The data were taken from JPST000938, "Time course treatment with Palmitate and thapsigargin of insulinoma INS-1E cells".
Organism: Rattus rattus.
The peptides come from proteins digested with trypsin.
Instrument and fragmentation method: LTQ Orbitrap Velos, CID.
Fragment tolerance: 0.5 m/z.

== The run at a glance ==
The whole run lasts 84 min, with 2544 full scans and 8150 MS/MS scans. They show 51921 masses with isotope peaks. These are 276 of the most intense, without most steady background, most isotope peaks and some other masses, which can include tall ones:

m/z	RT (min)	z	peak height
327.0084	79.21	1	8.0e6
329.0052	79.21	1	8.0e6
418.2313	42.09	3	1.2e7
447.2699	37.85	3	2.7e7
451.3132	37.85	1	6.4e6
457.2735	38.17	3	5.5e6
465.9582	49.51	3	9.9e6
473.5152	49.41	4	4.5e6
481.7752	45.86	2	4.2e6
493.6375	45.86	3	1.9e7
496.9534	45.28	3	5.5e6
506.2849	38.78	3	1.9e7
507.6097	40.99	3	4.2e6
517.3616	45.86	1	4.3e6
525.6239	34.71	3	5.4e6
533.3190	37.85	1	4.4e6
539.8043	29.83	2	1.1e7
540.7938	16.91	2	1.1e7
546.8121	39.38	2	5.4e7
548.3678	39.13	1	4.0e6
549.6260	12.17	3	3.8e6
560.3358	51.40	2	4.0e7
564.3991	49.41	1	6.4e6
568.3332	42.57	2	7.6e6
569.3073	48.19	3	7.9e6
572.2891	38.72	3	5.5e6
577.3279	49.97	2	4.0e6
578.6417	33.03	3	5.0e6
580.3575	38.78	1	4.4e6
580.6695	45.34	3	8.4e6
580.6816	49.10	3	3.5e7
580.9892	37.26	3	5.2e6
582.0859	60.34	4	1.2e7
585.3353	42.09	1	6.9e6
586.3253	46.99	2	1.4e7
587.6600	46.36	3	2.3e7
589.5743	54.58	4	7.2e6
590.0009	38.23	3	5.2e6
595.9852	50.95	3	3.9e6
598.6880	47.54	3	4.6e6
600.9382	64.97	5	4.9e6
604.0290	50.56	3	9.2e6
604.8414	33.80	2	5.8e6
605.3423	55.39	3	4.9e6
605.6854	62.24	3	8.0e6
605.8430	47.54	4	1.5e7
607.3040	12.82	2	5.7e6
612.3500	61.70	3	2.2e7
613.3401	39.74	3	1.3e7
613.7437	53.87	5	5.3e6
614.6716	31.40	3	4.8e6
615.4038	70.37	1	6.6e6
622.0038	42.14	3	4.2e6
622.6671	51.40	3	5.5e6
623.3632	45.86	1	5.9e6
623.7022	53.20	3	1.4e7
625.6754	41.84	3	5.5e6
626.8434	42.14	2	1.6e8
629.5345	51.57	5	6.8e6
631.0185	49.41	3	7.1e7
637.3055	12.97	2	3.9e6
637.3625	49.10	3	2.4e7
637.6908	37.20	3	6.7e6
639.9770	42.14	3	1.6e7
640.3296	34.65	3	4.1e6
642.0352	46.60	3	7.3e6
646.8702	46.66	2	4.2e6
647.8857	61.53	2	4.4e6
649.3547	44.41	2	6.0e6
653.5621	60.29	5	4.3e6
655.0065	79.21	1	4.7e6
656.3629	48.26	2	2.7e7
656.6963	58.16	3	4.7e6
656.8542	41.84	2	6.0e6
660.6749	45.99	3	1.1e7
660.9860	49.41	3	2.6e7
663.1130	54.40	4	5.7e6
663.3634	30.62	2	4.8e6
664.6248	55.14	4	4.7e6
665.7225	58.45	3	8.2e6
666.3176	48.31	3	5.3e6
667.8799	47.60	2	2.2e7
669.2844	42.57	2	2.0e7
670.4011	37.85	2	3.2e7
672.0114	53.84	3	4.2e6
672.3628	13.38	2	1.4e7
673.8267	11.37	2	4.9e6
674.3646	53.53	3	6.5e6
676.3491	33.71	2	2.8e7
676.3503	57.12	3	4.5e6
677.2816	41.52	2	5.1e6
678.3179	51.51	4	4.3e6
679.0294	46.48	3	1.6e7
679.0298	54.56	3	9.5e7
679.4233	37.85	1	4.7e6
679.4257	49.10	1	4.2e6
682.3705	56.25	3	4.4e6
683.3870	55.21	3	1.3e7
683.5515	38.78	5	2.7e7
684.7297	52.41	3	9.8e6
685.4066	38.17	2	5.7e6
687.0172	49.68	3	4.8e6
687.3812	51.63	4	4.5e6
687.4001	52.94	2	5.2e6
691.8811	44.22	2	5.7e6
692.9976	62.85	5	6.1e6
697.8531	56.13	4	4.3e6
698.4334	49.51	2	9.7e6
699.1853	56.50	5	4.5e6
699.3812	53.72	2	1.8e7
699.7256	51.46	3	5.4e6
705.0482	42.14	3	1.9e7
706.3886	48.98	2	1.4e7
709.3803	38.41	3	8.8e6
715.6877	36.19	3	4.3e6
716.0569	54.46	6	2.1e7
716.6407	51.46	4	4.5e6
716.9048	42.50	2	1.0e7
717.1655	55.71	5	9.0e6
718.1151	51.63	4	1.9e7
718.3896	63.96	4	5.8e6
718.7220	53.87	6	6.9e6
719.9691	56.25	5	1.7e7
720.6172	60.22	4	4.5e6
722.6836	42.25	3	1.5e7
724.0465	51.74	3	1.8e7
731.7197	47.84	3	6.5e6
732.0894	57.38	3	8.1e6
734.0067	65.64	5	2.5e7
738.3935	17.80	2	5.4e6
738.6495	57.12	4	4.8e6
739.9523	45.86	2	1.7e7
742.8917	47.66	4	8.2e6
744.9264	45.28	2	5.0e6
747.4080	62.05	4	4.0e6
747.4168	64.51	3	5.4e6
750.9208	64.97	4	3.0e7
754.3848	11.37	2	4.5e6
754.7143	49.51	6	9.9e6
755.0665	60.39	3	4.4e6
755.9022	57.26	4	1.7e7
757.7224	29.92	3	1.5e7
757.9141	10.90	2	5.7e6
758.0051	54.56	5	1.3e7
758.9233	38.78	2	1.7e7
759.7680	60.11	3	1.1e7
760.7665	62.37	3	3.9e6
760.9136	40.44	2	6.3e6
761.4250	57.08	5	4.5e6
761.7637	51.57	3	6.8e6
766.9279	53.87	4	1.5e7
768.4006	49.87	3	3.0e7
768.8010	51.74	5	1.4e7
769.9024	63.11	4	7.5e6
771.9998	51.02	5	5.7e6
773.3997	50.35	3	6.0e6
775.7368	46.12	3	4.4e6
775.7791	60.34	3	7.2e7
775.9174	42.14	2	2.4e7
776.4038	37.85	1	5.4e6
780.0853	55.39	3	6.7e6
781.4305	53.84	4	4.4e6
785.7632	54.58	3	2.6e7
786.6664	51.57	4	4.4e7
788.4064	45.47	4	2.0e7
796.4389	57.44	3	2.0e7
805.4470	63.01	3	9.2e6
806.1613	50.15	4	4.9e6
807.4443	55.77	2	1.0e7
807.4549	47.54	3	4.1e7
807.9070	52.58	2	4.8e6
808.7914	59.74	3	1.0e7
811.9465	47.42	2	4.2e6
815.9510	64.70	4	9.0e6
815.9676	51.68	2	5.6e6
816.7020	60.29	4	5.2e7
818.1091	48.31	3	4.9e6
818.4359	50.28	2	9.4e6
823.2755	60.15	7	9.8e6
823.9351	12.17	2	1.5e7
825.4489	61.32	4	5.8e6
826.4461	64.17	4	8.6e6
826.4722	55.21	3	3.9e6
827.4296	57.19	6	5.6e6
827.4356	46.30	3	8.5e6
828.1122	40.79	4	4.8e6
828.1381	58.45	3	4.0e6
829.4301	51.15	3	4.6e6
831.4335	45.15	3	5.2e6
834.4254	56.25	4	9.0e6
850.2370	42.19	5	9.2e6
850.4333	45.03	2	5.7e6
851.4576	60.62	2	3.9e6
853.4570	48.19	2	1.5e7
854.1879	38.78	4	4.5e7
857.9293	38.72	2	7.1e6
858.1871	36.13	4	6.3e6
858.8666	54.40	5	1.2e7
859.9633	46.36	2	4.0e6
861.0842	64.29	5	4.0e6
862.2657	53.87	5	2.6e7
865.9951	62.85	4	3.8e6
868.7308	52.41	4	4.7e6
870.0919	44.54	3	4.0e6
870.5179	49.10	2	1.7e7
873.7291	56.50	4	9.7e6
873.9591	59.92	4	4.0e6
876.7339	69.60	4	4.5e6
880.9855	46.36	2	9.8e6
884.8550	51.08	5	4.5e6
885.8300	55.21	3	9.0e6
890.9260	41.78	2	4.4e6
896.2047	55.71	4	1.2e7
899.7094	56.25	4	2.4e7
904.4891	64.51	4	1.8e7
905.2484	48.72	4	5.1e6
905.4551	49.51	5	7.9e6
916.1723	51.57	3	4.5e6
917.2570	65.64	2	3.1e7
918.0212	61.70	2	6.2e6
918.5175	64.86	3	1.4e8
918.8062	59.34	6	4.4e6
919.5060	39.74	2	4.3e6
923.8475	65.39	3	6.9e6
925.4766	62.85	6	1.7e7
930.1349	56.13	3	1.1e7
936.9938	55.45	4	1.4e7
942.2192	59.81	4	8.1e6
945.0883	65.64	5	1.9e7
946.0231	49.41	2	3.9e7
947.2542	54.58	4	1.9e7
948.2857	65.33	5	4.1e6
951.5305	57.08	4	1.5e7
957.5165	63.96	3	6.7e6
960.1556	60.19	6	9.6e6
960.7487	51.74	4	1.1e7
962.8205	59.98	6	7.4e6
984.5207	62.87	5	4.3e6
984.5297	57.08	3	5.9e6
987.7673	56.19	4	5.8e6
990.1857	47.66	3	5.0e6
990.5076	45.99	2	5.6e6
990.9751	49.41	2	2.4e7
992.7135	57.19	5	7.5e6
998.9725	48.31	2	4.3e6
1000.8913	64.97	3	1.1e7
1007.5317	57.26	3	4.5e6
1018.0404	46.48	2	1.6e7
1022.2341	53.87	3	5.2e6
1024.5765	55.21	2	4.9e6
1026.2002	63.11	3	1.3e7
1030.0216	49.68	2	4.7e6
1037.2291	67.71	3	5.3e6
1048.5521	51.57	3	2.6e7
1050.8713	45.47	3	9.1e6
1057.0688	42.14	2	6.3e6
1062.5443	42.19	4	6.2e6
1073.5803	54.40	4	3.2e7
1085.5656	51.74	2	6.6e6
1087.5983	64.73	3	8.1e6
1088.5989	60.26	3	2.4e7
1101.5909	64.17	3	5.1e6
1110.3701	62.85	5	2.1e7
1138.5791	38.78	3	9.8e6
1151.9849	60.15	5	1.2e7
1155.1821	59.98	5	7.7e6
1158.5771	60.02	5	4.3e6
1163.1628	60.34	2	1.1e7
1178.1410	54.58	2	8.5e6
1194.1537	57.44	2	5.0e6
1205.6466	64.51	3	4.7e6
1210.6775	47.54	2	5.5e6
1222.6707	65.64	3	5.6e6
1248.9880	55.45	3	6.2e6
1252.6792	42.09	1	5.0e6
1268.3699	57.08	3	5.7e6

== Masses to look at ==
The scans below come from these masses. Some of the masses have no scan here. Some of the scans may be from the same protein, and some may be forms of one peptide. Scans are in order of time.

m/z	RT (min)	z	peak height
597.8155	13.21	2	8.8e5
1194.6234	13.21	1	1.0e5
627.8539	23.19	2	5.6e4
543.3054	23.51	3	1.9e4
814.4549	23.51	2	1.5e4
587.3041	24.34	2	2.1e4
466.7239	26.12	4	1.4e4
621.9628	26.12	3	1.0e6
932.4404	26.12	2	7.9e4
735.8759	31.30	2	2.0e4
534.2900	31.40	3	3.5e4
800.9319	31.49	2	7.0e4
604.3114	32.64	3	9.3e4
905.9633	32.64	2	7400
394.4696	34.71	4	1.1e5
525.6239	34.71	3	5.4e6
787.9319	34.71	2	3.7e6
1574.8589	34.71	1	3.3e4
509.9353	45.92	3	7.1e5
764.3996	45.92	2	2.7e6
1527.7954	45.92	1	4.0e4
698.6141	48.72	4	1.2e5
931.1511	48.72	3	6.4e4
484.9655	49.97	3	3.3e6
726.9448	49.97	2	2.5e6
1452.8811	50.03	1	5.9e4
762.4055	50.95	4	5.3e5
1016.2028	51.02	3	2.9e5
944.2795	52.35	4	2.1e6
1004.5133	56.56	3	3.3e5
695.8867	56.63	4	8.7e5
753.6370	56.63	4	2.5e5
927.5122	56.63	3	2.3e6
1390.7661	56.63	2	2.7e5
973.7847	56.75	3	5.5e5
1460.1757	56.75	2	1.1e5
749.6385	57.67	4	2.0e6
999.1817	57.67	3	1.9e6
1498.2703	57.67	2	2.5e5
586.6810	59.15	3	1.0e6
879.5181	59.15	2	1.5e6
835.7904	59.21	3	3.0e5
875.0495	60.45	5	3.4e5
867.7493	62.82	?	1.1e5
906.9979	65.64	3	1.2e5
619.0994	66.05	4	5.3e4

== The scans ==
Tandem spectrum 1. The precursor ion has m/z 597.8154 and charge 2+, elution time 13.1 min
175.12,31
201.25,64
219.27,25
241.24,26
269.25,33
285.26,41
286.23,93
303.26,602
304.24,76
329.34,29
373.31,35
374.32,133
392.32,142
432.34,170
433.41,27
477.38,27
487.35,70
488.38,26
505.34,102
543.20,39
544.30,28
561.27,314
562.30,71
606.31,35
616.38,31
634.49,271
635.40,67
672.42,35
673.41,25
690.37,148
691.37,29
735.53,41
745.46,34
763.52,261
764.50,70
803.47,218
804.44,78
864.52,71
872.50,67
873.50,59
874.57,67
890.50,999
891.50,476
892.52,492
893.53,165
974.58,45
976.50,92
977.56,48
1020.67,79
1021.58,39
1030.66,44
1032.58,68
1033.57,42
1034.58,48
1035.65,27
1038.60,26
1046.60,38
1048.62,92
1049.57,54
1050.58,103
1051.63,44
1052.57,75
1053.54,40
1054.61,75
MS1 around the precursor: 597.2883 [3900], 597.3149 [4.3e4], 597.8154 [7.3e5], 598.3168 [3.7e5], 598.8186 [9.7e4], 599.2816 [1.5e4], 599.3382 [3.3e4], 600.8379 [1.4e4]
Peptide: [+304.2054]-SLEEEQR
Assignment confidence: high
Identified fragments: 175.12 = y1, 285.26 = y2-H2O, 286.23 = y2-NH3, 303.26 = y2, 392.32 = b1, 432.34 = y3, 433.41 = y3 iso1, 477.38 = a2, 487.35 = b2-H2O, 505.34 = b2, 561.27 = y4, 562.30 = y4 iso1, 616.38 = b3-H2O, 634.49 = b3, 635.40 = b3 iso1, 672.42 = y5-H2O, 690.37 = y5, 691.37 = y5 iso1, 735.53 = a4, 745.46 = b4-H2O, 763.52 = b4, 764.50 = b4 iso1, 803.47 = y6, 804.44 = y6 iso1, 864.52 = a5, 874.57 = b5-H2O, 892.52 = b5, 893.53 = b5 iso1, 1020.67 = b6, 1021.58 = b6 iso1

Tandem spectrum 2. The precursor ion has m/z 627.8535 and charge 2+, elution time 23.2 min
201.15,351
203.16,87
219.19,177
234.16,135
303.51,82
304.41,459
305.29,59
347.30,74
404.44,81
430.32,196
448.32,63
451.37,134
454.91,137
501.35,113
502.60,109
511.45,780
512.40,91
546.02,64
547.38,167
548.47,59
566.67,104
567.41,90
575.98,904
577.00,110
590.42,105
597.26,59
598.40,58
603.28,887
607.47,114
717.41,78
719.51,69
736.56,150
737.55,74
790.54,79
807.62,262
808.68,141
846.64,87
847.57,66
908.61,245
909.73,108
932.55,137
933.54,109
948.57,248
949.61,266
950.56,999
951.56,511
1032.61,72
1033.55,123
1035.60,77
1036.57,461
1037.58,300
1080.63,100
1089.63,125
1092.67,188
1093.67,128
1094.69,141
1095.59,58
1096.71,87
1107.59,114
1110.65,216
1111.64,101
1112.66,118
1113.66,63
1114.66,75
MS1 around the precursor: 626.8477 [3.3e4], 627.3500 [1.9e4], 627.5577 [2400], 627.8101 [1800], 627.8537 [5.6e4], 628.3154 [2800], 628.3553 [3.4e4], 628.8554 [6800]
Peptide: none found

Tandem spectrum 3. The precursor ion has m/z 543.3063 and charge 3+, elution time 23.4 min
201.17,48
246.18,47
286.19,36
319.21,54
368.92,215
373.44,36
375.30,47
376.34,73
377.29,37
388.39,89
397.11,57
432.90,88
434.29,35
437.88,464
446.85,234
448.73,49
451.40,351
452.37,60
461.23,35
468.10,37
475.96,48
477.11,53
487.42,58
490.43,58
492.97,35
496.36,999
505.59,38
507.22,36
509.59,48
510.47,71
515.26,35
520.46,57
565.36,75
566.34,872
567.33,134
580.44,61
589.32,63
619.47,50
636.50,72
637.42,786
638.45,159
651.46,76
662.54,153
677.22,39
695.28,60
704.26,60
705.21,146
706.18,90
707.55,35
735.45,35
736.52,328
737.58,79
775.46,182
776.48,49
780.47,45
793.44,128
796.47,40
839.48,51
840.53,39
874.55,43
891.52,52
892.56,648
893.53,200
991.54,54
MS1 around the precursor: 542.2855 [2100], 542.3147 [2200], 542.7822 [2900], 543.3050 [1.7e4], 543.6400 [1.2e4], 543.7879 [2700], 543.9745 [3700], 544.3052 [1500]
Peptide: [+304.2054]-ATNDSVVADK[+304.2054]
Assignment confidence: high
Identified fragments: 368.92 = y4^2, 376.34 = b1, 388.39 = b5-H2O^2, 434.29 = y1-NH3, 437.88 = b6-H2O^2, 446.85 = b6^2, 451.40 = y1, 452.37 = y1 iso1, 496.36 = b7^2, 566.34 = y2, 567.33 = y2 iso1, 589.32 = b9^2, 637.42 = y3, 638.45 = y3 iso1, 736.52 = y4, 737.58 = y4 iso1, 775.46 = b5-H2O, 776.48 = b5-H2O iso1, 793.44 = b5, 874.55 = b6-H2O, 892.56 = b6, 893.53 = b6 iso1, 991.54 = b7

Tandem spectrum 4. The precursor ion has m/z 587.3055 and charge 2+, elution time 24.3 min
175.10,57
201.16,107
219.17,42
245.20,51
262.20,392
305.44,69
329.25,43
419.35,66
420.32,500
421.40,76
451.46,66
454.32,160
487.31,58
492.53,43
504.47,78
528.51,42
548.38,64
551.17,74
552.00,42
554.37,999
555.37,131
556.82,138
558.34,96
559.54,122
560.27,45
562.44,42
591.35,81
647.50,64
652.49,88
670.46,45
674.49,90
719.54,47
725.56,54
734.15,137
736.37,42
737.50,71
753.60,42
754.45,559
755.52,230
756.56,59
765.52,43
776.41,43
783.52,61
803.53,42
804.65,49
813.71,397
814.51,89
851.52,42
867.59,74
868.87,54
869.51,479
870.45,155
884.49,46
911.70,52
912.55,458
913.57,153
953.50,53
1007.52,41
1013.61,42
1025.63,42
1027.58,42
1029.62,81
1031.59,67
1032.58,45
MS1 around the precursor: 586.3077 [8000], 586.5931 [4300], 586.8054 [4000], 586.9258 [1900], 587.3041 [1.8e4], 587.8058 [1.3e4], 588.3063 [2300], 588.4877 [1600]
Peptide: [+304.2054]-DYSLESR
Assignment confidence: high
Identified fragments: 175.10 = y1, 245.20 = y2-NH3, 262.20 = y2, 420.32 = b1, 421.40 = b1 iso1, 487.31 = y4-NH3, 504.47 = y4, 591.35 = y5, 652.49 = b3-H2O, 670.46 = b3, 736.37 = y6-H2O, 737.50 = y6-NH3, 754.45 = y6, 755.52 = y6 iso1, 765.52 = b4-H2O, 783.52 = b4, 884.49 = a5, 912.55 = b5, 913.57 = b5 iso1

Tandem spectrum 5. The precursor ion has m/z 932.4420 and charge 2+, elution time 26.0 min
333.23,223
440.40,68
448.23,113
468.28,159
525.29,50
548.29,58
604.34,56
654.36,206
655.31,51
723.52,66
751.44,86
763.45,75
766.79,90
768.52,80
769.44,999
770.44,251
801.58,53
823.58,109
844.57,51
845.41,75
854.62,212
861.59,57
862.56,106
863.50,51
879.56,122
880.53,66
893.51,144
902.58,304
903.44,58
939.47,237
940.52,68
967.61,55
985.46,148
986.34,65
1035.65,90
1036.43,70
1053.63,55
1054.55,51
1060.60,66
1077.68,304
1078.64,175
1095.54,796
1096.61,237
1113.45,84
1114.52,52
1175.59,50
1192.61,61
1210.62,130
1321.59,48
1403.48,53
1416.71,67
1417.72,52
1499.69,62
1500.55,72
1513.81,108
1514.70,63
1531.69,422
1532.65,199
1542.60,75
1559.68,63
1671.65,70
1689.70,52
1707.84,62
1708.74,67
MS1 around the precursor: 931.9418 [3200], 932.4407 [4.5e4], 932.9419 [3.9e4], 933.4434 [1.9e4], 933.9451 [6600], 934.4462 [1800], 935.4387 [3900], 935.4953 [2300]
Peptide: [+304.2054]-YGEDSEQFRDASR
Assignment confidence: high
Identified fragments: 333.23 = y3, 448.23 = y4, 468.28 = b1, 525.29 = b2, 548.29 = y9^2, 604.34 = y5, 654.36 = b3, 655.31 = b3 iso1, 751.44 = y6, 769.44 = b4, 770.44 = b4 iso1, 845.41 = b12^2, 861.59 = y7-H2O, 879.56 = y7, 880.53 = y7 iso1, 985.46 = b6, 986.34 = b6 iso1, 1095.54 = y9, 1096.61 = y9 iso1, 1113.45 = b7, 1114.52 = b7 iso1, 1192.61 = y10-H2O, 1210.62 = y10, 1321.59 = y11-H2O, 1416.71 = b9, 1417.72 = b9 iso1, 1513.81 = b10-H2O, 1531.69 = b10, 1532.65 = b10 iso1, 1671.65 = b12-H2O, 1689.70 = b12

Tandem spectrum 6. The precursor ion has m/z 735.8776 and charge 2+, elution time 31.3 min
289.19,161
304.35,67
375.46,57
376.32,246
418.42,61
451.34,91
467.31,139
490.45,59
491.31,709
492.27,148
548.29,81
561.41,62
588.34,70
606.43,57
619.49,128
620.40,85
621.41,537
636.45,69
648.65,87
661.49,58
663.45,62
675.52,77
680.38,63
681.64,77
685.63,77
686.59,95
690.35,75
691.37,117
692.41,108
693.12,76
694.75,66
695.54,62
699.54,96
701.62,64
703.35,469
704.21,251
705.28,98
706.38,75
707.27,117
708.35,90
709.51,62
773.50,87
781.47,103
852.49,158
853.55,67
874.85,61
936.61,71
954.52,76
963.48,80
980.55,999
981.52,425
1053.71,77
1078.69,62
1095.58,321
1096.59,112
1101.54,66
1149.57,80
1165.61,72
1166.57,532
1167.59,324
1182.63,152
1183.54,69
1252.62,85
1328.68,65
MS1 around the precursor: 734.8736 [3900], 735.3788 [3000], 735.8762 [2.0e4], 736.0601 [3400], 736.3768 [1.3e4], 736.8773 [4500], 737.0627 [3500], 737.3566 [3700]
Peptide: [+304.2054]-ADGAATYVENR
Assignment confidence: high
Identified fragments: 289.19 = y2, 376.32 = b1, 491.31 = b2, 492.27 = b2 iso1, 548.29 = b3 or y10^2, 619.49 = b4, 663.45 = y5-NH3, 680.38 = y5, 690.35 = b5, 773.50 = b6-H2O, 781.47 = y6, 852.49 = y7, 853.55 = y7 iso1, 936.61 = b7-H2O, 954.52 = b7, 963.48 = y9-NH3, 980.55 = y9, 981.52 = y9 iso1, 1053.71 = b8, 1095.58 = y10, 1096.59 = y10 iso1, 1165.61 = b9-NH3, 1182.63 = b9, 1183.54 = b9 iso1

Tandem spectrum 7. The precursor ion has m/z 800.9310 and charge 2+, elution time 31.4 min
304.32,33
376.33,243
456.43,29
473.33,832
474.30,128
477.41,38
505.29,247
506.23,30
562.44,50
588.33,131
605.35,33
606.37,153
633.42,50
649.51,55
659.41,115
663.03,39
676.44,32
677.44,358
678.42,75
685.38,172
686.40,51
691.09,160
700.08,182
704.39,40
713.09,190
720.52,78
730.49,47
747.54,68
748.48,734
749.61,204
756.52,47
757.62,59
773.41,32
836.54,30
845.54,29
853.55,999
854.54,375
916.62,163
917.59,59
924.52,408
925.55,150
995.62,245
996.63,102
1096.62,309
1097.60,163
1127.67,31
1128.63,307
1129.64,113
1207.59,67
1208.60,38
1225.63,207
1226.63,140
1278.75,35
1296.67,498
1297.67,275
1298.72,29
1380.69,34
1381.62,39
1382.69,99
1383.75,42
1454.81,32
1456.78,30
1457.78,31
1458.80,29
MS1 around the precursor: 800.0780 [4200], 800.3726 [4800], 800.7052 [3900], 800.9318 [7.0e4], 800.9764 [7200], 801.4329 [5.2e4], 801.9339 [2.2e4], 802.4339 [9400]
Peptide: [+304.2054]-AETAAPAPDGLAGR
Assignment confidence: high
Identified fragments: 376.33 = b1, 473.33 = y5, 474.30 = y5 iso1, 477.41 = a2, 505.29 = b2, 506.23 = b2 iso1, 588.33 = y6 or b3-H2O, 606.37 = b3, 649.51 = a4, 659.41 = b4-H2O, 677.44 = b4, 678.42 = b4 iso1, 685.38 = y7, 686.40 = y7 iso1, 720.52 = a5, 730.49 = b5-H2O, 748.48 = b5, 749.61 = b5 iso1, 756.52 = y8, 836.54 = y9-NH3, 845.54 = b6, 853.55 = y9, 854.54 = y9 iso1, 916.62 = b7, 917.59 = b7 iso1, 924.52 = y10, 925.55 = y10 iso1, 995.62 = y11, 996.63 = y11 iso1, 1096.62 = y12, 1097.60 = y12 iso1, 1128.63 = b9, 1129.64 = b9 iso1, 1207.59 = y13-H2O, 1225.63 = y13, 1226.63 = y13 iso1, 1298.72 = b11

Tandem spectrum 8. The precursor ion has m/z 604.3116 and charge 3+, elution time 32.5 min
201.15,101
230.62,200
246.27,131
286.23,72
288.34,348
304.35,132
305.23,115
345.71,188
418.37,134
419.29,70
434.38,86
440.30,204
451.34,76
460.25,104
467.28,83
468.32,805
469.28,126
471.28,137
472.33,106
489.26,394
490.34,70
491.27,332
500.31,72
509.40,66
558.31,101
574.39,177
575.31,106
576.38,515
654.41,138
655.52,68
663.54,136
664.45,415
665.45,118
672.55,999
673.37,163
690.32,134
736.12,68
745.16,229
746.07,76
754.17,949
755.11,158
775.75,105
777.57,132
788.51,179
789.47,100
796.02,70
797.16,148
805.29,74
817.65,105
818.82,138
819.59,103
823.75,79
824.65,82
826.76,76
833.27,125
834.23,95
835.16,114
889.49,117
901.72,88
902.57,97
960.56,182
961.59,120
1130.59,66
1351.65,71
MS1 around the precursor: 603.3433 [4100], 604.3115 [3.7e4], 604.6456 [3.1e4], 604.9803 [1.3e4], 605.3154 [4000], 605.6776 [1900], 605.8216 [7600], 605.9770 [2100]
Peptide: [+304.2054]-YPVIQTDDDRER
Assignment confidence: high
Identified fragments: 230.62 = y3^2, 286.23 = y2-H2O, 288.34 = y4^2, 304.35 = y2, 345.71 = y5^2 or y8^3, 440.30 = a1, 460.25 = y3, 468.32 = b1, 469.28 = b1 iso1, 558.31 = y4-NH3, 574.39 = y9^2, 663.54 = y11-H2O^2, 664.45 = b3, 665.45 = b3 iso1, 672.55 = y11^2, 690.32 = y5, 754.17 = b10^2, 777.57 = b4, 805.29 = y6, 818.82 = b11^2, 1130.59 = y9-NH3, 1351.65 = b9

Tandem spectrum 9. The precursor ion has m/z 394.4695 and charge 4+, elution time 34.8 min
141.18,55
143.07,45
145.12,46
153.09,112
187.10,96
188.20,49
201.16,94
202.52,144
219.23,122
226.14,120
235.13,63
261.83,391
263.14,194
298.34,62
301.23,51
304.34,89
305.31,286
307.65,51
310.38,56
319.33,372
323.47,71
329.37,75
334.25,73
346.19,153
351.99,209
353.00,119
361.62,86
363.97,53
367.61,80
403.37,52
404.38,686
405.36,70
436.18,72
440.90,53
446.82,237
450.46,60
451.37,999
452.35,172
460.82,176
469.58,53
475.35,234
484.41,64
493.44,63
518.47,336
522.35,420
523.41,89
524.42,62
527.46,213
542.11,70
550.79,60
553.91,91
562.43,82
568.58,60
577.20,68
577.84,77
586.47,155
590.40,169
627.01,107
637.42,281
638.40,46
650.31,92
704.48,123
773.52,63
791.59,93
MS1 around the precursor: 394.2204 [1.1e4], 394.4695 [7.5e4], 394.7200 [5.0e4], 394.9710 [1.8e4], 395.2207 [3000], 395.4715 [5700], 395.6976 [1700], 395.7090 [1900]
Peptide: [+304.2054]-VADNSFDAK[+304.2054]
Assignment confidence: high
Identified fragments: 261.83 = y2^2, 319.33 = y3^2, 404.38 = b1, 405.36 = b1 iso1, 451.37 = y1, 452.35 = y1 iso1, 460.82 = b6-H2O^2, 475.35 = b2, 493.44 = y6^2, 518.47 = b7-H2O^2, 522.35 = y2, 523.41 = y2 iso1, 527.46 = b7^2, 550.79 = y7^2, 553.91 = b8-H2O^2, 562.43 = a3, 586.47 = y8^2, 590.40 = b3, 637.42 = y3, 638.40 = y3 iso1, 704.48 = b4, 791.59 = b5

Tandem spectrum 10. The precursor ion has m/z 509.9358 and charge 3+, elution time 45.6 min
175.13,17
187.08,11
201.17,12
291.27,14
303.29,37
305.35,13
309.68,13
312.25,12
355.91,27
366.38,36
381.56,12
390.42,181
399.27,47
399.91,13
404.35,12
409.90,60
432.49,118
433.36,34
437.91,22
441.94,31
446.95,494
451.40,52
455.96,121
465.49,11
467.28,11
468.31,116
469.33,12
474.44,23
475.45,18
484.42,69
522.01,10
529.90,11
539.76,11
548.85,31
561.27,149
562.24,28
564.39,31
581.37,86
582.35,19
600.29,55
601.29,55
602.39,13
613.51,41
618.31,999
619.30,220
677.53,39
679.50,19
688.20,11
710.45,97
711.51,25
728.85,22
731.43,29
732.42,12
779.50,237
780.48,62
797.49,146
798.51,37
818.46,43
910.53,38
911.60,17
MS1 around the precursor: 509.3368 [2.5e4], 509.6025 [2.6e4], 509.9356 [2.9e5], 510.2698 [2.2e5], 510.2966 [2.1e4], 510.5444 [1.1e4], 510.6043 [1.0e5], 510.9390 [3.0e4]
Peptide: [+304.2054]-YLESLGEEQR
Assignment confidence: high
Identified fragments: 303.29 = y2, 366.38 = y6^2, 409.90 = y7^2, 446.95 = b5-H2O^2, 455.96 = b5^2, 468.31 = b1, 469.33 = b1 iso1, 474.44 = y8^2, 484.42 = b6^2, 548.85 = b7^2, 561.27 = y4, 562.24 = y4 iso1, 581.37 = b2, 582.35 = b2 iso1, 600.29 = y5-H2O, 601.29 = y5-NH3, 602.39 = y5-NH3 iso1, 613.51 = b8^2, 618.31 = y5, 619.30 = y5 iso1, 677.53 = b9^2, 710.45 = b3, 711.51 = b3 iso1, 731.43 = y6, 732.42 = y6 iso1, 779.50 = b4-H2O, 780.48 = b4-H2O iso1, 797.49 = b4, 798.51 = b4 iso1, 818.46 = y7, 910.53 = b5, 911.60 = b5 iso1

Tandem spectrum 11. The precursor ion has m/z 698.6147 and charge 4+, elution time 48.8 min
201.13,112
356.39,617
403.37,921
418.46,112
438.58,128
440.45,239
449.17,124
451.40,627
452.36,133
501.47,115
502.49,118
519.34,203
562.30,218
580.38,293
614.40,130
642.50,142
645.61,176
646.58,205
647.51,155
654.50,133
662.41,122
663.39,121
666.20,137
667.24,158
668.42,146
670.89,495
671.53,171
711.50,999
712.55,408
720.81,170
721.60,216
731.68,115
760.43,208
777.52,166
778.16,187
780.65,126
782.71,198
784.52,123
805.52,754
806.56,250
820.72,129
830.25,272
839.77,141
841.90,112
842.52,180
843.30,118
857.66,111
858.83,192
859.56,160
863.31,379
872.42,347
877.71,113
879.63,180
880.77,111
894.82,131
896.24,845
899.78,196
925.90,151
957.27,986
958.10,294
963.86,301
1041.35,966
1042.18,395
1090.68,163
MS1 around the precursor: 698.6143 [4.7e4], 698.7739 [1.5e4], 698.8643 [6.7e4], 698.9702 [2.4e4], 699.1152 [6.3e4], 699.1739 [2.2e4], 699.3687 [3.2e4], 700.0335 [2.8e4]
Peptide: [+304.2054]-TLHPLLEDGC[+57.0215]IEDDPAPYK[+304.2054]
Assignment confidence: high
Identified fragments: 356.39 = y3^2, 440.45 = y5^2, 451.40 = y1, 452.36 = y1 iso1, 501.47 = b2-H2O, 519.34 = b2, 614.40 = y2, 711.50 = y3, 712.55 = y3 iso1, 720.81 = b10^2, 777.52 = b11^2, 782.71 = y4, 879.63 = y5, 880.77 = y5 iso1, 899.78 = b13^2, 957.27 = b14^2, 963.86 = y14^2, 1041.35 = b16^2, 1090.68 = b7-H2O

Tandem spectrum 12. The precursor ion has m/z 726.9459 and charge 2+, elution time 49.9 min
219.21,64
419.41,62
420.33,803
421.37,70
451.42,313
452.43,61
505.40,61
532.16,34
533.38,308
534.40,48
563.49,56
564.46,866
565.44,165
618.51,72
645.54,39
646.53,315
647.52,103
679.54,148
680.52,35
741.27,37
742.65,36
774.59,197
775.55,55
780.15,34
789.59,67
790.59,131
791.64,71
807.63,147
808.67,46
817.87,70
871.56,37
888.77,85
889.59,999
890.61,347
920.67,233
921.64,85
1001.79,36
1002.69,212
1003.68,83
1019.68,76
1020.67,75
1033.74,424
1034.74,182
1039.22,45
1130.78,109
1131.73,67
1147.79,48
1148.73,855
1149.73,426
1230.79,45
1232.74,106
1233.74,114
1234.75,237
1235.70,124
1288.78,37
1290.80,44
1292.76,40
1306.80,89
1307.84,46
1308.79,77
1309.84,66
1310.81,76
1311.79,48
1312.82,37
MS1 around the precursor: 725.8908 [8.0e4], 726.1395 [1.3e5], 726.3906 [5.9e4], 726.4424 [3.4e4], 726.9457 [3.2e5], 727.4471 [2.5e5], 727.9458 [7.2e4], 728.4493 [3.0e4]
Peptide: [+304.2054]-DLLQDLK[+304.2054]
Assignment confidence: high
Identified fragments: 420.33 = b1, 421.37 = b1 iso1, 451.42 = y1, 452.43 = y1 iso1, 505.40 = a2, 533.38 = b2, 534.40 = b2 iso1, 564.46 = y2, 565.44 = y2 iso1, 618.51 = a3, 646.53 = b3, 647.52 = b3 iso1, 679.54 = y3, 680.52 = y3 iso1, 774.59 = b4, 775.55 = b4 iso1, 789.59 = y4-H2O, 790.59 = y4-NH3, 791.64 = y4-NH3 iso1, 807.63 = y4, 808.67 = y4 iso1, 871.56 = b5-H2O, 889.59 = b5, 890.61 = b5 iso1, 920.67 = y5, 921.64 = y5 iso1, 1002.69 = b6, 1003.68 = b6 iso1, 1033.74 = y6, 1034.74 = y6 iso1

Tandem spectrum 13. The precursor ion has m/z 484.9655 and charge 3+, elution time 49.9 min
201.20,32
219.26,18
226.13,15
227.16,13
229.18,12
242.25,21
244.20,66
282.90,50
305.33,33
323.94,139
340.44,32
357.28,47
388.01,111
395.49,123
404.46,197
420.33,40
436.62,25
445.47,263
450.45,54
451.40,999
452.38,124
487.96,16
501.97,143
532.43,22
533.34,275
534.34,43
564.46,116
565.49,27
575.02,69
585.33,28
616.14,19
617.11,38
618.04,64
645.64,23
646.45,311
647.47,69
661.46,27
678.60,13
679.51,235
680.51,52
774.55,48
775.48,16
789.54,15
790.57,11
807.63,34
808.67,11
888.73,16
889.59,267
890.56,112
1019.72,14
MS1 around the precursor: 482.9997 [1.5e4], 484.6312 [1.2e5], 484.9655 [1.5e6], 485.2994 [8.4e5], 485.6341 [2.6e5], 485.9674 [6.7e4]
The same neutral mass as scan 12, at another charge and at about the same time. Shared peaks include scan 12's b2, b3, b4, b5, y1, y2, y3 and y4.
Peptide: [+304.2054]-DLLQDLK[+304.2054]
Assignment confidence: high
Identified fragments: 282.90 = y2^2, 323.94 = b3^2, 340.44 = y3^2, 388.01 = b4^2, 395.49 = y4-H2O^2, 404.46 = y4^2, 420.33 = b1, 445.47 = b5^2, 451.40 = y1, 452.38 = y1 iso1, 501.97 = b6^2, 533.34 = b2, 534.34 = b2 iso1, 564.46 = y2, 565.49 = y2 iso1, 646.45 = b3, 647.47 = b3 iso1, 661.46 = y3-H2O, 679.51 = y3, 680.51 = y3 iso1, 774.55 = b4, 775.48 = b4 iso1, 807.63 = y4, 808.67 = y4 iso1, 889.59 = b5, 890.56 = b5 iso1

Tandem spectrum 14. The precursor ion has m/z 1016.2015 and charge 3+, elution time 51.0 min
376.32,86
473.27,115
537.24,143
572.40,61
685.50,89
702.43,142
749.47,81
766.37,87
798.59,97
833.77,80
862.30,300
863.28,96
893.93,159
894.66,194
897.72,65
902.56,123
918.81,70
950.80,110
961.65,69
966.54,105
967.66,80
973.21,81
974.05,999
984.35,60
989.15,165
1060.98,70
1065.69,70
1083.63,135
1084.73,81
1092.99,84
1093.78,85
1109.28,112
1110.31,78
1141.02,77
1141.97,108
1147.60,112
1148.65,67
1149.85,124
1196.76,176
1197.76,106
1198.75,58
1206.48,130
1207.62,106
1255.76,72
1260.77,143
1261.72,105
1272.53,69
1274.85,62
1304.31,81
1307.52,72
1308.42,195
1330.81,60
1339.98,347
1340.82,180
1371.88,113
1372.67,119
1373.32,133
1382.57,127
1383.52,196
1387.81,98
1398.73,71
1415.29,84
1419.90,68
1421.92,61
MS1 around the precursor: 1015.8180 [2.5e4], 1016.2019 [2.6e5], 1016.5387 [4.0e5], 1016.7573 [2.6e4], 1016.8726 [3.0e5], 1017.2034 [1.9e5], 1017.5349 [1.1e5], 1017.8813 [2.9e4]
Peptide: [+304.2054]-AM[+15.9949]QDAEVSK[+304.2054]SDIGEVILVGGM[+15.9949]TR
Assignment confidence: high
Identified fragments: 376.32 = b1, 537.24 = y5, 749.47 = y7, 766.37 = b4, 862.30 = y8, 863.28 = y8 iso1, 893.93 = b11^2, 950.80 = b12^2, 961.65 = y9, 966.54 = b6, 967.66 = b6 iso1, 1065.69 = b7, 1092.99 = b15^2, 1147.60 = y11, 1148.65 = y11 iso1, 1149.85 = b16^2, 1206.48 = b17^2, 1255.76 = b18^2, 1260.77 = y12, 1261.72 = y12 iso1

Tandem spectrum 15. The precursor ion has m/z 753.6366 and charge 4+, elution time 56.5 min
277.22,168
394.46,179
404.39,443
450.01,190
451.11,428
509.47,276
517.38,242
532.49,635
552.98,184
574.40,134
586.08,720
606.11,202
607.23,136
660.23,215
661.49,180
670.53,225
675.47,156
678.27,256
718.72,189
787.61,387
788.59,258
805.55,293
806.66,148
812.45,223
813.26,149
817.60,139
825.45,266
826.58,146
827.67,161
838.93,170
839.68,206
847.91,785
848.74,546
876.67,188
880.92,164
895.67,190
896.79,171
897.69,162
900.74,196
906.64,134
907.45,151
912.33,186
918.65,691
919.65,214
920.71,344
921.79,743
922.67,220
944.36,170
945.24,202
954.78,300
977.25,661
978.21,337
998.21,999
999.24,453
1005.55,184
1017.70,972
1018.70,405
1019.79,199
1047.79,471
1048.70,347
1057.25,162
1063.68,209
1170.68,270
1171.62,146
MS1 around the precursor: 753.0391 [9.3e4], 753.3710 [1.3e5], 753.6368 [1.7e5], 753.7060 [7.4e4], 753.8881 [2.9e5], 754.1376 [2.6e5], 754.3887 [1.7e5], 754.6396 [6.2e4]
Peptide: [+304.2054]-VLGSGSLVSM[+15.9949]QDEAFP[+15.9949]AC[+57.0215]K[+304.2054]VEF
Assignment confidence: fairly high
Identified fragments: 277.22 = y2-H2O, 404.39 = b1, 517.38 = b2, 574.40 = b3, 586.08 = y7^2, 661.49 = b4, 805.55 = b6, 806.66 = b6 iso1, 812.45 = b13^2, 826.58 = y4, 847.91 = b14^2, 880.92 = y12^2, 918.65 = b7, 919.65 = b7 iso1, 921.79 = b15^2, 954.78 = y13^2, 998.21 = y14^2, 1017.70 = b8, 1018.70 = b8 iso1, 1047.79 = y15^2, 1170.68 = y7, 1171.62 = y7 iso1

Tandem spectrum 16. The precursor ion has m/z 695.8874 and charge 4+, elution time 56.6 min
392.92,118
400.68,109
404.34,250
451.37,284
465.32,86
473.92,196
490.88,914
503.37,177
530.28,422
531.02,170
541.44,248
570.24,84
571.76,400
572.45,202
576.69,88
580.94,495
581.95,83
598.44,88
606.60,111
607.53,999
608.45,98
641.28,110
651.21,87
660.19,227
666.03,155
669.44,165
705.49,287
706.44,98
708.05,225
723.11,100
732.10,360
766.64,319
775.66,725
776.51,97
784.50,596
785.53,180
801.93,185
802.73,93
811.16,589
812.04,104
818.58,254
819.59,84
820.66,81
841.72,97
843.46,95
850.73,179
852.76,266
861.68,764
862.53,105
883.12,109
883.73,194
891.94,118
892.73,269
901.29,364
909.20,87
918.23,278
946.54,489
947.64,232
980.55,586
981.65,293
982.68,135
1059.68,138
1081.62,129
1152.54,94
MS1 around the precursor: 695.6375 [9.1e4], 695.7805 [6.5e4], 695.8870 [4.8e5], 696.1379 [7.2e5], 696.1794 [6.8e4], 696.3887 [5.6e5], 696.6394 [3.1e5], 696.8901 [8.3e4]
Peptide: [+304.2054]-VVDSLQLTASNPVATPVDW[+31.9898]K[+304.2054]
Assignment confidence: fairly high
Identified fragments: 392.92 = y3^2, 404.34 = b1, 451.37 = y1, 490.88 = y5^2, 503.37 = b2, 541.44 = y6^2, 660.19 = b10^2, 669.44 = y2, 705.49 = b4, 706.44 = b4 iso1, 708.05 = b11-H2O^2, 732.10 = y10^2, 775.66 = y11^2, 784.50 = y3, 785.53 = y3 iso1, 811.16 = y12^2, 818.58 = b5, 819.59 = b5 iso1, 850.73 = b14^2, 861.68 = y13^2, 901.29 = b15^2, 918.23 = y14^2, 946.54 = b6, 947.64 = b6 iso1, 980.55 = y5, 981.65 = y5 iso1, 1059.68 = b7, 1081.62 = y6, 1152.54 = y7

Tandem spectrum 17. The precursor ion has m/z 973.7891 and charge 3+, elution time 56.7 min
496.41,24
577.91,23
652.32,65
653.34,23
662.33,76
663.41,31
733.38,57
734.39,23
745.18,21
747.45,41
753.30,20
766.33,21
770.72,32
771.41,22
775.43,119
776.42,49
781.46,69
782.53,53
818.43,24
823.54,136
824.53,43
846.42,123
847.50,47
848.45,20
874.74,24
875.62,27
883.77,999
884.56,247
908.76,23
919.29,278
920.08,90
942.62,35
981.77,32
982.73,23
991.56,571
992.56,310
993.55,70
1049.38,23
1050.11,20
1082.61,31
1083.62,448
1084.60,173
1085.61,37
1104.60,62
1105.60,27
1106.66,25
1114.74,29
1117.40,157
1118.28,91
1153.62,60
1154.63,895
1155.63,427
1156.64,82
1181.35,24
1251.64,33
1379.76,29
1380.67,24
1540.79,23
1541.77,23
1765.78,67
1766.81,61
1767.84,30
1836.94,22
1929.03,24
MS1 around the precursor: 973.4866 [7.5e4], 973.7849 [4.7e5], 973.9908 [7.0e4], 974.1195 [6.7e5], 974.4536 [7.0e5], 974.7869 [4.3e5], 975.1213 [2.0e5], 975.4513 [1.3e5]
Peptide: [+304.2054]-C[+57.0215]GETAFIAPQC[+57.0215]EM[+15.9949]IPIEW[+31.9898]VC[+57.0215]R
Assignment confidence: fairly high
Identified fragments: 496.41 = y7^2, 652.32 = y4, 653.34 = y4 iso1, 781.46 = y5, 823.54 = b5, 824.53 = b5 iso1, 883.77 = y13^2, 919.29 = y14^2, 991.56 = y7, 992.56 = y7 iso1, 1083.62 = b7, 1104.60 = y8, 1105.60 = y8 iso1, 1154.63 = b8, 1155.63 = b8 iso1, 1379.76 = b10, 1540.79 = y11, 1541.77 = y11 iso1, 1765.78 = y13, 1766.81 = y13 iso1, 1836.94 = y14, 1929.03 = b14

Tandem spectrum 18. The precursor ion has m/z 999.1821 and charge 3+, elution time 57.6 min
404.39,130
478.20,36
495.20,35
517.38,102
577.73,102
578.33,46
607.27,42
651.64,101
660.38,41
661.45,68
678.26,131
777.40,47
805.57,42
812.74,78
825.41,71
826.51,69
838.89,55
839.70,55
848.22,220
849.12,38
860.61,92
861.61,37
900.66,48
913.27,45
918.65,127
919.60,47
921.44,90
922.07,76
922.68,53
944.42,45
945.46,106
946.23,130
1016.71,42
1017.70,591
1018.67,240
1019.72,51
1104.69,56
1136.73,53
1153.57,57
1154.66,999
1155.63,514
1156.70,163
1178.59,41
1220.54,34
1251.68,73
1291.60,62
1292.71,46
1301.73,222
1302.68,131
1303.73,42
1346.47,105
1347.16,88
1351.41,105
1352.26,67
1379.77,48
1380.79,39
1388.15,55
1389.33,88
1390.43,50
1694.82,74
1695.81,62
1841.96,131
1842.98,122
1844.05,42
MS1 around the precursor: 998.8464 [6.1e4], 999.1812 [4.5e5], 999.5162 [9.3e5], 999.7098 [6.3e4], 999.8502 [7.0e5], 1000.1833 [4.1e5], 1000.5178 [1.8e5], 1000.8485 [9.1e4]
Relative to scan 15, the neutral mass is about 15.99 Da lighter. Recurring here: scan 15's b1, b2, b4, b6, b7, b8, b14^2 and b15^2. Moved by the same mass, divided by the ion's charge: scan 15's y7 to 1154.66, y7^2 to 577.73.
Peptide: [+304.2054]-VLGSGSLVSM[+15.9949]QDEAFPAC[+57.0215]K[+304.2054]VEF
Assignment confidence: high
Identified fragments: 404.39 = b1, 517.38 = b2, 577.73 = y7^2, 651.64 = y8^2, 661.45 = b4, 805.57 = b6, 848.22 = b14^2, 900.66 = b7-H2O, 918.65 = b7, 919.60 = b7 iso1, 921.44 = b15^2, 946.23 = y13^2, 1017.70 = b8, 1018.67 = b8 iso1, 1104.69 = b9, 1136.73 = y7-H2O, 1154.66 = y7, 1155.63 = y7 iso1, 1251.68 = b10, 1301.73 = y8, 1302.68 = y8 iso1, 1351.41 = b20^2, 1379.77 = b11, 1380.79 = b11 iso1, 1694.82 = b14, 1695.81 = b14 iso1, 1841.96 = b15, 1842.98 = b15 iso1

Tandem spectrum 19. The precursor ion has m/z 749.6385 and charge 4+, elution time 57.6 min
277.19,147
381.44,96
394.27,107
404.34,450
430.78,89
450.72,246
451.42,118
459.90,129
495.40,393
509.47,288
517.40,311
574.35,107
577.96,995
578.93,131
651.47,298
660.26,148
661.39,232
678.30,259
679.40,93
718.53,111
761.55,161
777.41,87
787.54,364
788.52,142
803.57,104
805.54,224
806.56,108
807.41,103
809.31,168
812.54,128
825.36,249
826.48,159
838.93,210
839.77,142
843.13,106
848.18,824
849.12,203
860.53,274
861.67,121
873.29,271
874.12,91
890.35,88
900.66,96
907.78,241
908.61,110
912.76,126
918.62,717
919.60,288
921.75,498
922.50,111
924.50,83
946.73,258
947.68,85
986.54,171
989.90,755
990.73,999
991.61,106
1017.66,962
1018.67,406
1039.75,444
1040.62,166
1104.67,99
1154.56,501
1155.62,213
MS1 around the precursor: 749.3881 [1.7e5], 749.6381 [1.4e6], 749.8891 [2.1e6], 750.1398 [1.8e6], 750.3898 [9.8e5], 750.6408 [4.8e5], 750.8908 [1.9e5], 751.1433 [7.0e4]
Same neutral mass as scan 18, in a different charge state and at about the same time. The peaks in common include scan 18's b8, b9, b14^2, b15^2, y7, y7^2, y8^2 and y13^2.
Peptide: [+304.2054]-VLGSGSLVSM[+15.9949]QDEAFPAC[+57.0215]K[+304.2054]VEF
Assignment confidence: high
Identified fragments: 277.19 = y2-H2O, 394.27 = y3, 404.34 = b1, 517.40 = b2, 574.35 = b3, 577.96 = y7^2, 651.47 = y8^2, 661.39 = b4, 718.53 = b5, 787.54 = b6-H2O, 788.52 = b6-H2O iso1, 803.57 = b13-H2O^2, 805.54 = b6, 806.56 = b6 iso1, 812.54 = b13^2, 838.93 = b14-H2O^2, 848.18 = b14^2, 873.29 = y12^2, 918.62 = b7, 919.60 = b7 iso1, 921.75 = b15^2, 946.73 = y13^2, 986.54 = y5, 989.90 = y14^2, 1017.66 = b8, 1018.67 = b8 iso1, 1039.75 = y15^2, 1104.67 = b9, 1154.56 = y7, 1155.62 = y7 iso1

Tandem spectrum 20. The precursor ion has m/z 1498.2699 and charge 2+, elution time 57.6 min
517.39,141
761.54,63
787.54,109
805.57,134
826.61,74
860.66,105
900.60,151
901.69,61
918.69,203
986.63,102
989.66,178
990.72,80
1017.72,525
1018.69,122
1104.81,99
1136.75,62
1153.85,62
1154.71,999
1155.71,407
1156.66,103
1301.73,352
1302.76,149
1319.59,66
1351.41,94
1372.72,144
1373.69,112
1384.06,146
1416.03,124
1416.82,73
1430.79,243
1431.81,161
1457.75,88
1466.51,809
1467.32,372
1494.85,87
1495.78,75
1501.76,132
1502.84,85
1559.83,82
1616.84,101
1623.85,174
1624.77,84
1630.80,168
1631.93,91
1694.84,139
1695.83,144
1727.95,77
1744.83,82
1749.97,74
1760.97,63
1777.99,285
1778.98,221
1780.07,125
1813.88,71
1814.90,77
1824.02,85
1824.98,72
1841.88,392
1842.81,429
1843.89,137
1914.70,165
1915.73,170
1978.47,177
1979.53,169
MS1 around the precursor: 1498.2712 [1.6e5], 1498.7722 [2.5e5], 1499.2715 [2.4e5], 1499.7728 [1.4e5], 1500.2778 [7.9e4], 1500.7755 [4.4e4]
The same neutral mass as scan 19, at another charge and at about the same time. Recurring here: scan 19's b2, b6, b7, b8, b9, y5 and y7.
Peptide: [+304.2054]-VLGSGSLVSM[+15.9949]QDEAFPAC[+57.0215]K[+304.2054]VEF
Assignment confidence: high
Identified fragments: 517.39 = b2, 787.54 = b6-H2O, 805.57 = b6, 826.61 = y4, 900.60 = b7-H2O, 901.69 = b7-H2O iso1, 918.69 = b7, 986.63 = y5, 989.66 = a8, 1017.72 = b8, 1018.69 = b8 iso1, 1104.81 = b9, 1136.75 = y7-H2O, 1154.71 = y7, 1155.71 = y7 iso1, 1301.73 = y8, 1302.76 = y8 iso1, 1351.41 = b20^2, 1372.72 = y9, 1373.69 = y9 iso1, 1416.03 = b21^2, 1494.85 = b12, 1495.78 = b12 iso1, 1501.76 = y10, 1502.84 = y10 iso1, 1616.84 = y11, 1623.85 = b13, 1624.77 = b13 iso1, 1694.84 = b14, 1695.83 = b14 iso1, 1727.95 = y12-NH3, 1744.83 = y12, 1813.88 = a15, 1824.02 = b15-H2O, 1841.88 = b15, 1842.81 = b15 iso1

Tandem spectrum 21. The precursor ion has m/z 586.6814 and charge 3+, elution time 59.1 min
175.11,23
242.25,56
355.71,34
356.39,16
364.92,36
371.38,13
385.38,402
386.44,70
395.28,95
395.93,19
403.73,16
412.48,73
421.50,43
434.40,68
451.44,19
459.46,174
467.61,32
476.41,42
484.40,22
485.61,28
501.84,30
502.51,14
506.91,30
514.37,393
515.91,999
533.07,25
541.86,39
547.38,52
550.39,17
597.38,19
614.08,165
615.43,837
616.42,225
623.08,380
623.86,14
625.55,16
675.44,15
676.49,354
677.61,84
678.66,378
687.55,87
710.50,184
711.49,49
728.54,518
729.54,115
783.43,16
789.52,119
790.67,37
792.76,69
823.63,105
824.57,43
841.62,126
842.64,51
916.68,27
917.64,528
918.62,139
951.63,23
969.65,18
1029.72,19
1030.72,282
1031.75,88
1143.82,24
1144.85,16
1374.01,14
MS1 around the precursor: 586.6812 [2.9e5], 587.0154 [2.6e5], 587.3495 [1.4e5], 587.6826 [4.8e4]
Peptide: [+304.2054]-ELELQILTEPIR
Assignment confidence: high
Identified fragments: 175.11 = y1, 364.92 = y6^2, 385.38 = y3, 386.44 = y3 iso1, 395.28 = b4^2, 412.48 = y7-H2O^2, 421.50 = y7^2, 434.40 = b1, 459.46 = b5^2, 476.41 = y8-H2O^2, 485.61 = y8^2, 506.91 = b6-H2O^2, 514.37 = y4, 515.91 = b6^2, 533.07 = y9-H2O^2, 541.86 = y9^2, 547.38 = b2, 614.08 = b8-H2O^2, 615.43 = y5, 616.42 = y5 iso1, 623.08 = b8^2, 676.49 = b3, 677.61 = b3 iso1, 678.66 = b9-H2O^2, 687.55 = b9^2, 710.50 = y6-H2O, 728.54 = y6, 729.54 = y6 iso1, 789.52 = b4, 790.67 = b4 iso1, 792.76 = b11^2, 823.63 = y7-H2O, 841.62 = y7, 842.64 = y7 iso1, 917.64 = b5, 918.62 = b5 iso1, 951.63 = y8-H2O, 969.65 = y8, 1030.72 = b6, 1031.75 = b6 iso1, 1143.82 = b7, 1144.85 = b7 iso1

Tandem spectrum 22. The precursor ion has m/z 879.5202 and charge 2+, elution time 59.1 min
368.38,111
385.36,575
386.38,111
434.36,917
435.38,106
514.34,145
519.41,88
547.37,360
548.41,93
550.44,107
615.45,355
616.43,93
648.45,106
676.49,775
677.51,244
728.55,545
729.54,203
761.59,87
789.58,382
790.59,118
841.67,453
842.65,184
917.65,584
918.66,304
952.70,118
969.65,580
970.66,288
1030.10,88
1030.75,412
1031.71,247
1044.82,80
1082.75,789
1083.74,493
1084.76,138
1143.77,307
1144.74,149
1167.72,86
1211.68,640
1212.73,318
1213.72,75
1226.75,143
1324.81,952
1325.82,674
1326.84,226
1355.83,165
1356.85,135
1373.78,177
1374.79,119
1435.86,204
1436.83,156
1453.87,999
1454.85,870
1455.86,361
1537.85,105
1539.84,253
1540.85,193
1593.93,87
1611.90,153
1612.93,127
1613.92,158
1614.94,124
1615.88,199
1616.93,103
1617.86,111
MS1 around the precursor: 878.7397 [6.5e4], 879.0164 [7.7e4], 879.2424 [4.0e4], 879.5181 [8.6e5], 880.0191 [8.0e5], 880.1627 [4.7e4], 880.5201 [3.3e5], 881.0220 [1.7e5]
Same neutral mass as scan 21, at another charge and at about the same time. Recurring here: that scan's b6, b7, y3, y4, y5, y6, y7 and y8.
Peptide: [+304.2054]-ELELQILTEPIR
Assignment confidence: high
Identified fragments: 368.38 = y3-NH3, 385.36 = y3, 386.38 = y3 iso1, 434.36 = b1, 435.38 = b1 iso1, 514.34 = y4, 519.41 = a2, 547.37 = b2, 548.41 = b2 iso1, 615.45 = y5, 616.43 = y5 iso1, 648.45 = a3, 676.49 = b3, 677.51 = b3 iso1, 728.55 = y6, 729.54 = y6 iso1, 761.59 = a4, 789.58 = b4, 790.59 = b4 iso1, 841.67 = y7, 842.65 = y7 iso1, 917.65 = b5, 918.66 = b5 iso1, 952.70 = y8-NH3, 969.65 = y8, 970.66 = y8 iso1, 1030.75 = b6, 1031.71 = b6 iso1, 1082.75 = y9, 1083.74 = y9 iso1, 1143.77 = b7, 1144.74 = b7 iso1, 1211.68 = y10, 1212.73 = y10 iso1, 1226.75 = b8-H2O, 1324.81 = y11, 1325.82 = y11 iso1, 1355.83 = b9-H2O, 1373.78 = b9, 1374.79 = b9 iso1, 1453.87 = b10-NH3, 1454.85 = b10-NH3 iso1

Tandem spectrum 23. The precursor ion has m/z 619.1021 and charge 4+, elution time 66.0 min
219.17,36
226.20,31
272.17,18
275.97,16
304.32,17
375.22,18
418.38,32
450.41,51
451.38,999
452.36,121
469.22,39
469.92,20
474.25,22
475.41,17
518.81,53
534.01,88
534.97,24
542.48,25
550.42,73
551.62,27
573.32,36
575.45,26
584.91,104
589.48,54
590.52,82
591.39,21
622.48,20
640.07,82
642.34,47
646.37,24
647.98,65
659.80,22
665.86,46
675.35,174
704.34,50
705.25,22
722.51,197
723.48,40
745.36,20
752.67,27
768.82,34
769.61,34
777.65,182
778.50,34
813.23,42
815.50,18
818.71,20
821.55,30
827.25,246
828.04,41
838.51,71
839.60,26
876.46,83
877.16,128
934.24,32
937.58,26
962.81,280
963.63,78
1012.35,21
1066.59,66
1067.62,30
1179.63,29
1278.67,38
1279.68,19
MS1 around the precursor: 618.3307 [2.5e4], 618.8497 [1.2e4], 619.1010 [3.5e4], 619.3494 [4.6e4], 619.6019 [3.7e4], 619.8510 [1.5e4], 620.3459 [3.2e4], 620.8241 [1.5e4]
Peptide: [+304.2054]-LGFSEVELVQM[+15.9949]VVDGVK[+304.2054]
Assignment confidence: high
Identified fragments: 226.20 = y1^2, 418.38 = b1, 451.38 = y1, 452.36 = y1 iso1, 534.01 = b7^2, 550.42 = y2, 551.62 = y2 iso1, 590.52 = b8^2, 622.48 = b3, 640.07 = b9^2, 647.98 = y9^2, 722.51 = y4, 723.48 = y4 iso1, 777.65 = b11^2, 821.55 = y5, 827.25 = b12^2, 838.51 = b5, 839.60 = b5 iso1, 876.46 = b13^2, 937.58 = b6, 962.81 = b15^2, 1066.59 = b7, 1179.63 = b8, 1278.67 = b9, 1279.68 = b9 iso1

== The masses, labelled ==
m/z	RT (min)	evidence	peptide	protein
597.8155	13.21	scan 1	[+304.2054]-SLEEEQR	Arhgef7
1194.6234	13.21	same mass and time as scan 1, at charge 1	[+304.2054]-SLEEEQR	Arhgef7
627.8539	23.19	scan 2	unassigned	-
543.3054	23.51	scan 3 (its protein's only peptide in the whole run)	[+304.2054]-ATNDSVVADK[+304.2054]	Psmb10 (rests on one peptide)
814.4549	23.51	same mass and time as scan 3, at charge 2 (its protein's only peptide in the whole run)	[+304.2054]-ATNDSVVADK[+304.2054]	Psmb10 (rests on one peptide)
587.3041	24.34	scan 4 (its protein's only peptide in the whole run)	[+304.2054]-DYSLESR	Ttc39b (rests on one peptide)
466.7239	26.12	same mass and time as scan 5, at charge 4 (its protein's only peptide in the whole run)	[+304.2054]-YGEDSEQFRDASR	Atp6ap2 (rests on one peptide)
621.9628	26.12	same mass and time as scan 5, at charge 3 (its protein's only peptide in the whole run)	[+304.2054]-YGEDSEQFRDASR	Atp6ap2 (rests on one peptide)
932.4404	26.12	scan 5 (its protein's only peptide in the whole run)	[+304.2054]-YGEDSEQFRDASR	Atp6ap2 (rests on one peptide)
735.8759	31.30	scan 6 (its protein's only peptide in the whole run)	[+304.2054]-ADGAATYVENR	Sphk2 (rests on one peptide)
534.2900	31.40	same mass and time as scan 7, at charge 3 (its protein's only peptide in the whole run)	[+304.2054]-AETAAPAPDGLAGR	Dpy19l1 (rests on one peptide)
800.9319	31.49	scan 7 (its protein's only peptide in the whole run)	[+304.2054]-AETAAPAPDGLAGR	Dpy19l1 (rests on one peptide)
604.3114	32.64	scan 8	[+304.2054]-YPVIQTDDDRER	Marveld2
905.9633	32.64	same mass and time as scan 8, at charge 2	[+304.2054]-YPVIQTDDDRER	Marveld2
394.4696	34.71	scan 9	[+304.2054]-VADNSFDAK[+304.2054]	Nolc1
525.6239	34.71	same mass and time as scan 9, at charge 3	[+304.2054]-VADNSFDAK[+304.2054]	Nolc1
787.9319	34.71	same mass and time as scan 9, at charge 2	[+304.2054]-VADNSFDAK[+304.2054]	Nolc1
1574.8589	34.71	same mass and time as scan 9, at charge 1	[+304.2054]-VADNSFDAK[+304.2054]	Nolc1
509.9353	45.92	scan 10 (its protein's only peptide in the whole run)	[+304.2054]-YLESLGEEQR	Nucb1 (rests on one peptide)
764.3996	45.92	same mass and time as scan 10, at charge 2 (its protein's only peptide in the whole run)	[+304.2054]-YLESLGEEQR	Nucb1 (rests on one peptide)
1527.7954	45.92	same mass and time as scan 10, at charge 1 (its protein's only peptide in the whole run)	[+304.2054]-YLESLGEEQR	Nucb1 (rests on one peptide)
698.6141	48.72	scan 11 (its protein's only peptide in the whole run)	[+304.2054]-TLHPLLEDGC[+57.0215]IEDDPAPYK[+304.2054]	Rnf213 (rests on one peptide)
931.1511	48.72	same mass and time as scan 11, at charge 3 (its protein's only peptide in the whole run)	[+304.2054]-TLHPLLEDGC[+57.0215]IEDDPAPYK[+304.2054]	Rnf213 (rests on one peptide)
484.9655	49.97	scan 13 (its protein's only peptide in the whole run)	[+304.2054]-DLLQDLK[+304.2054]	Cdc73 (rests on one peptide)
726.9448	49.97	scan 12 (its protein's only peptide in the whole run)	[+304.2054]-DLLQDLK[+304.2054]	Cdc73 (rests on one peptide)
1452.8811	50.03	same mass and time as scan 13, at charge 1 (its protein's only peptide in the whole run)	[+304.2054]-DLLQDLK[+304.2054]	Cdc73 (rests on one peptide)
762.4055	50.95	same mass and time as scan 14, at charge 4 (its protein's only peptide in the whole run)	[+304.2054]-AM[+15.9949]QDAEVSK[+304.2054]SDIGEVILVGGM[+15.9949]TR	Hspa9 (rests on one peptide)
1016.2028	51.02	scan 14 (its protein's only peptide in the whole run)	[+304.2054]-AM[+15.9949]QDAEVSK[+304.2054]SDIGEVILVGGM[+15.9949]TR	Hspa9 (rests on one peptide)
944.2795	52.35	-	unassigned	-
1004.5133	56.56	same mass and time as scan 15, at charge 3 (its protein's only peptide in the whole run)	[+304.2054]-VLGSGSLVSM[+15.9949]QDEAFP[+15.9949]AC[+57.0215]K[+304.2054]VEF	Map1s (rests on one peptide)
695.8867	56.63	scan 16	[+304.2054]-VVDSLQLTASNPVATPVDW[+31.9898]K[+304.2054]	Prdx6
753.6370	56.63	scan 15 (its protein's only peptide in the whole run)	[+304.2054]-VLGSGSLVSM[+15.9949]QDEAFP[+15.9949]AC[+57.0215]K[+304.2054]VEF	Map1s (rests on one peptide)
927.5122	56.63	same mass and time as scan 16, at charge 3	[+304.2054]-VVDSLQLTASNPVATPVDW[+31.9898]K[+304.2054]	Prdx6
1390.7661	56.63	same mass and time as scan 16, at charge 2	[+304.2054]-VVDSLQLTASNPVATPVDW[+31.9898]K[+304.2054]	Prdx6
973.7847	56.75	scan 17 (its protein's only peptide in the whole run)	[+304.2054]-C[+57.0215]GETAFIAPQC[+57.0215]EM[+15.9949]IPIEW[+31.9898]VC[+57.0215]R	Paics (rests on one peptide)
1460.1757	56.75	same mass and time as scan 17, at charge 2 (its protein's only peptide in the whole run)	[+304.2054]-C[+57.0215]GETAFIAPQC[+57.0215]EM[+15.9949]IPIEW[+31.9898]VC[+57.0215]R	Paics (rests on one peptide)
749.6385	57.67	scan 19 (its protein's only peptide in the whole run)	[+304.2054]-VLGSGSLVSM[+15.9949]QDEAFPAC[+57.0215]K[+304.2054]VEF	Map1s (rests on one peptide)
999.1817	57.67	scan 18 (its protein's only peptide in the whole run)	[+304.2054]-VLGSGSLVSM[+15.9949]QDEAFPAC[+57.0215]K[+304.2054]VEF	Map1s (rests on one peptide)
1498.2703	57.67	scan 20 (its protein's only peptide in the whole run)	[+304.2054]-VLGSGSLVSM[+15.9949]QDEAFPAC[+57.0215]K[+304.2054]VEF	Map1s (rests on one peptide)
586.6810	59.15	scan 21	[+304.2054]-ELELQILTEPIR	Arhgef7
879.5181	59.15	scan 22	[+304.2054]-ELELQILTEPIR	Arhgef7
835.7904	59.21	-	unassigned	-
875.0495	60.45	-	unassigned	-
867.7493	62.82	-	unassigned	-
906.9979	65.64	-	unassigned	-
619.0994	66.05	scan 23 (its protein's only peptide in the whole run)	[+304.2054]-LGFSEVELVQM[+15.9949]VVDGVK[+304.2054]	Ckb (rests on one peptide)

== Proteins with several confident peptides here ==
- Scans 1, 21 and 22: 2 peptides of Rho guanine nucleotide exchange factor 7 (Arhgef7, O55043, Rattus norvegicus). These scans cover residues 278-289 and 614-620 of its 646 residues.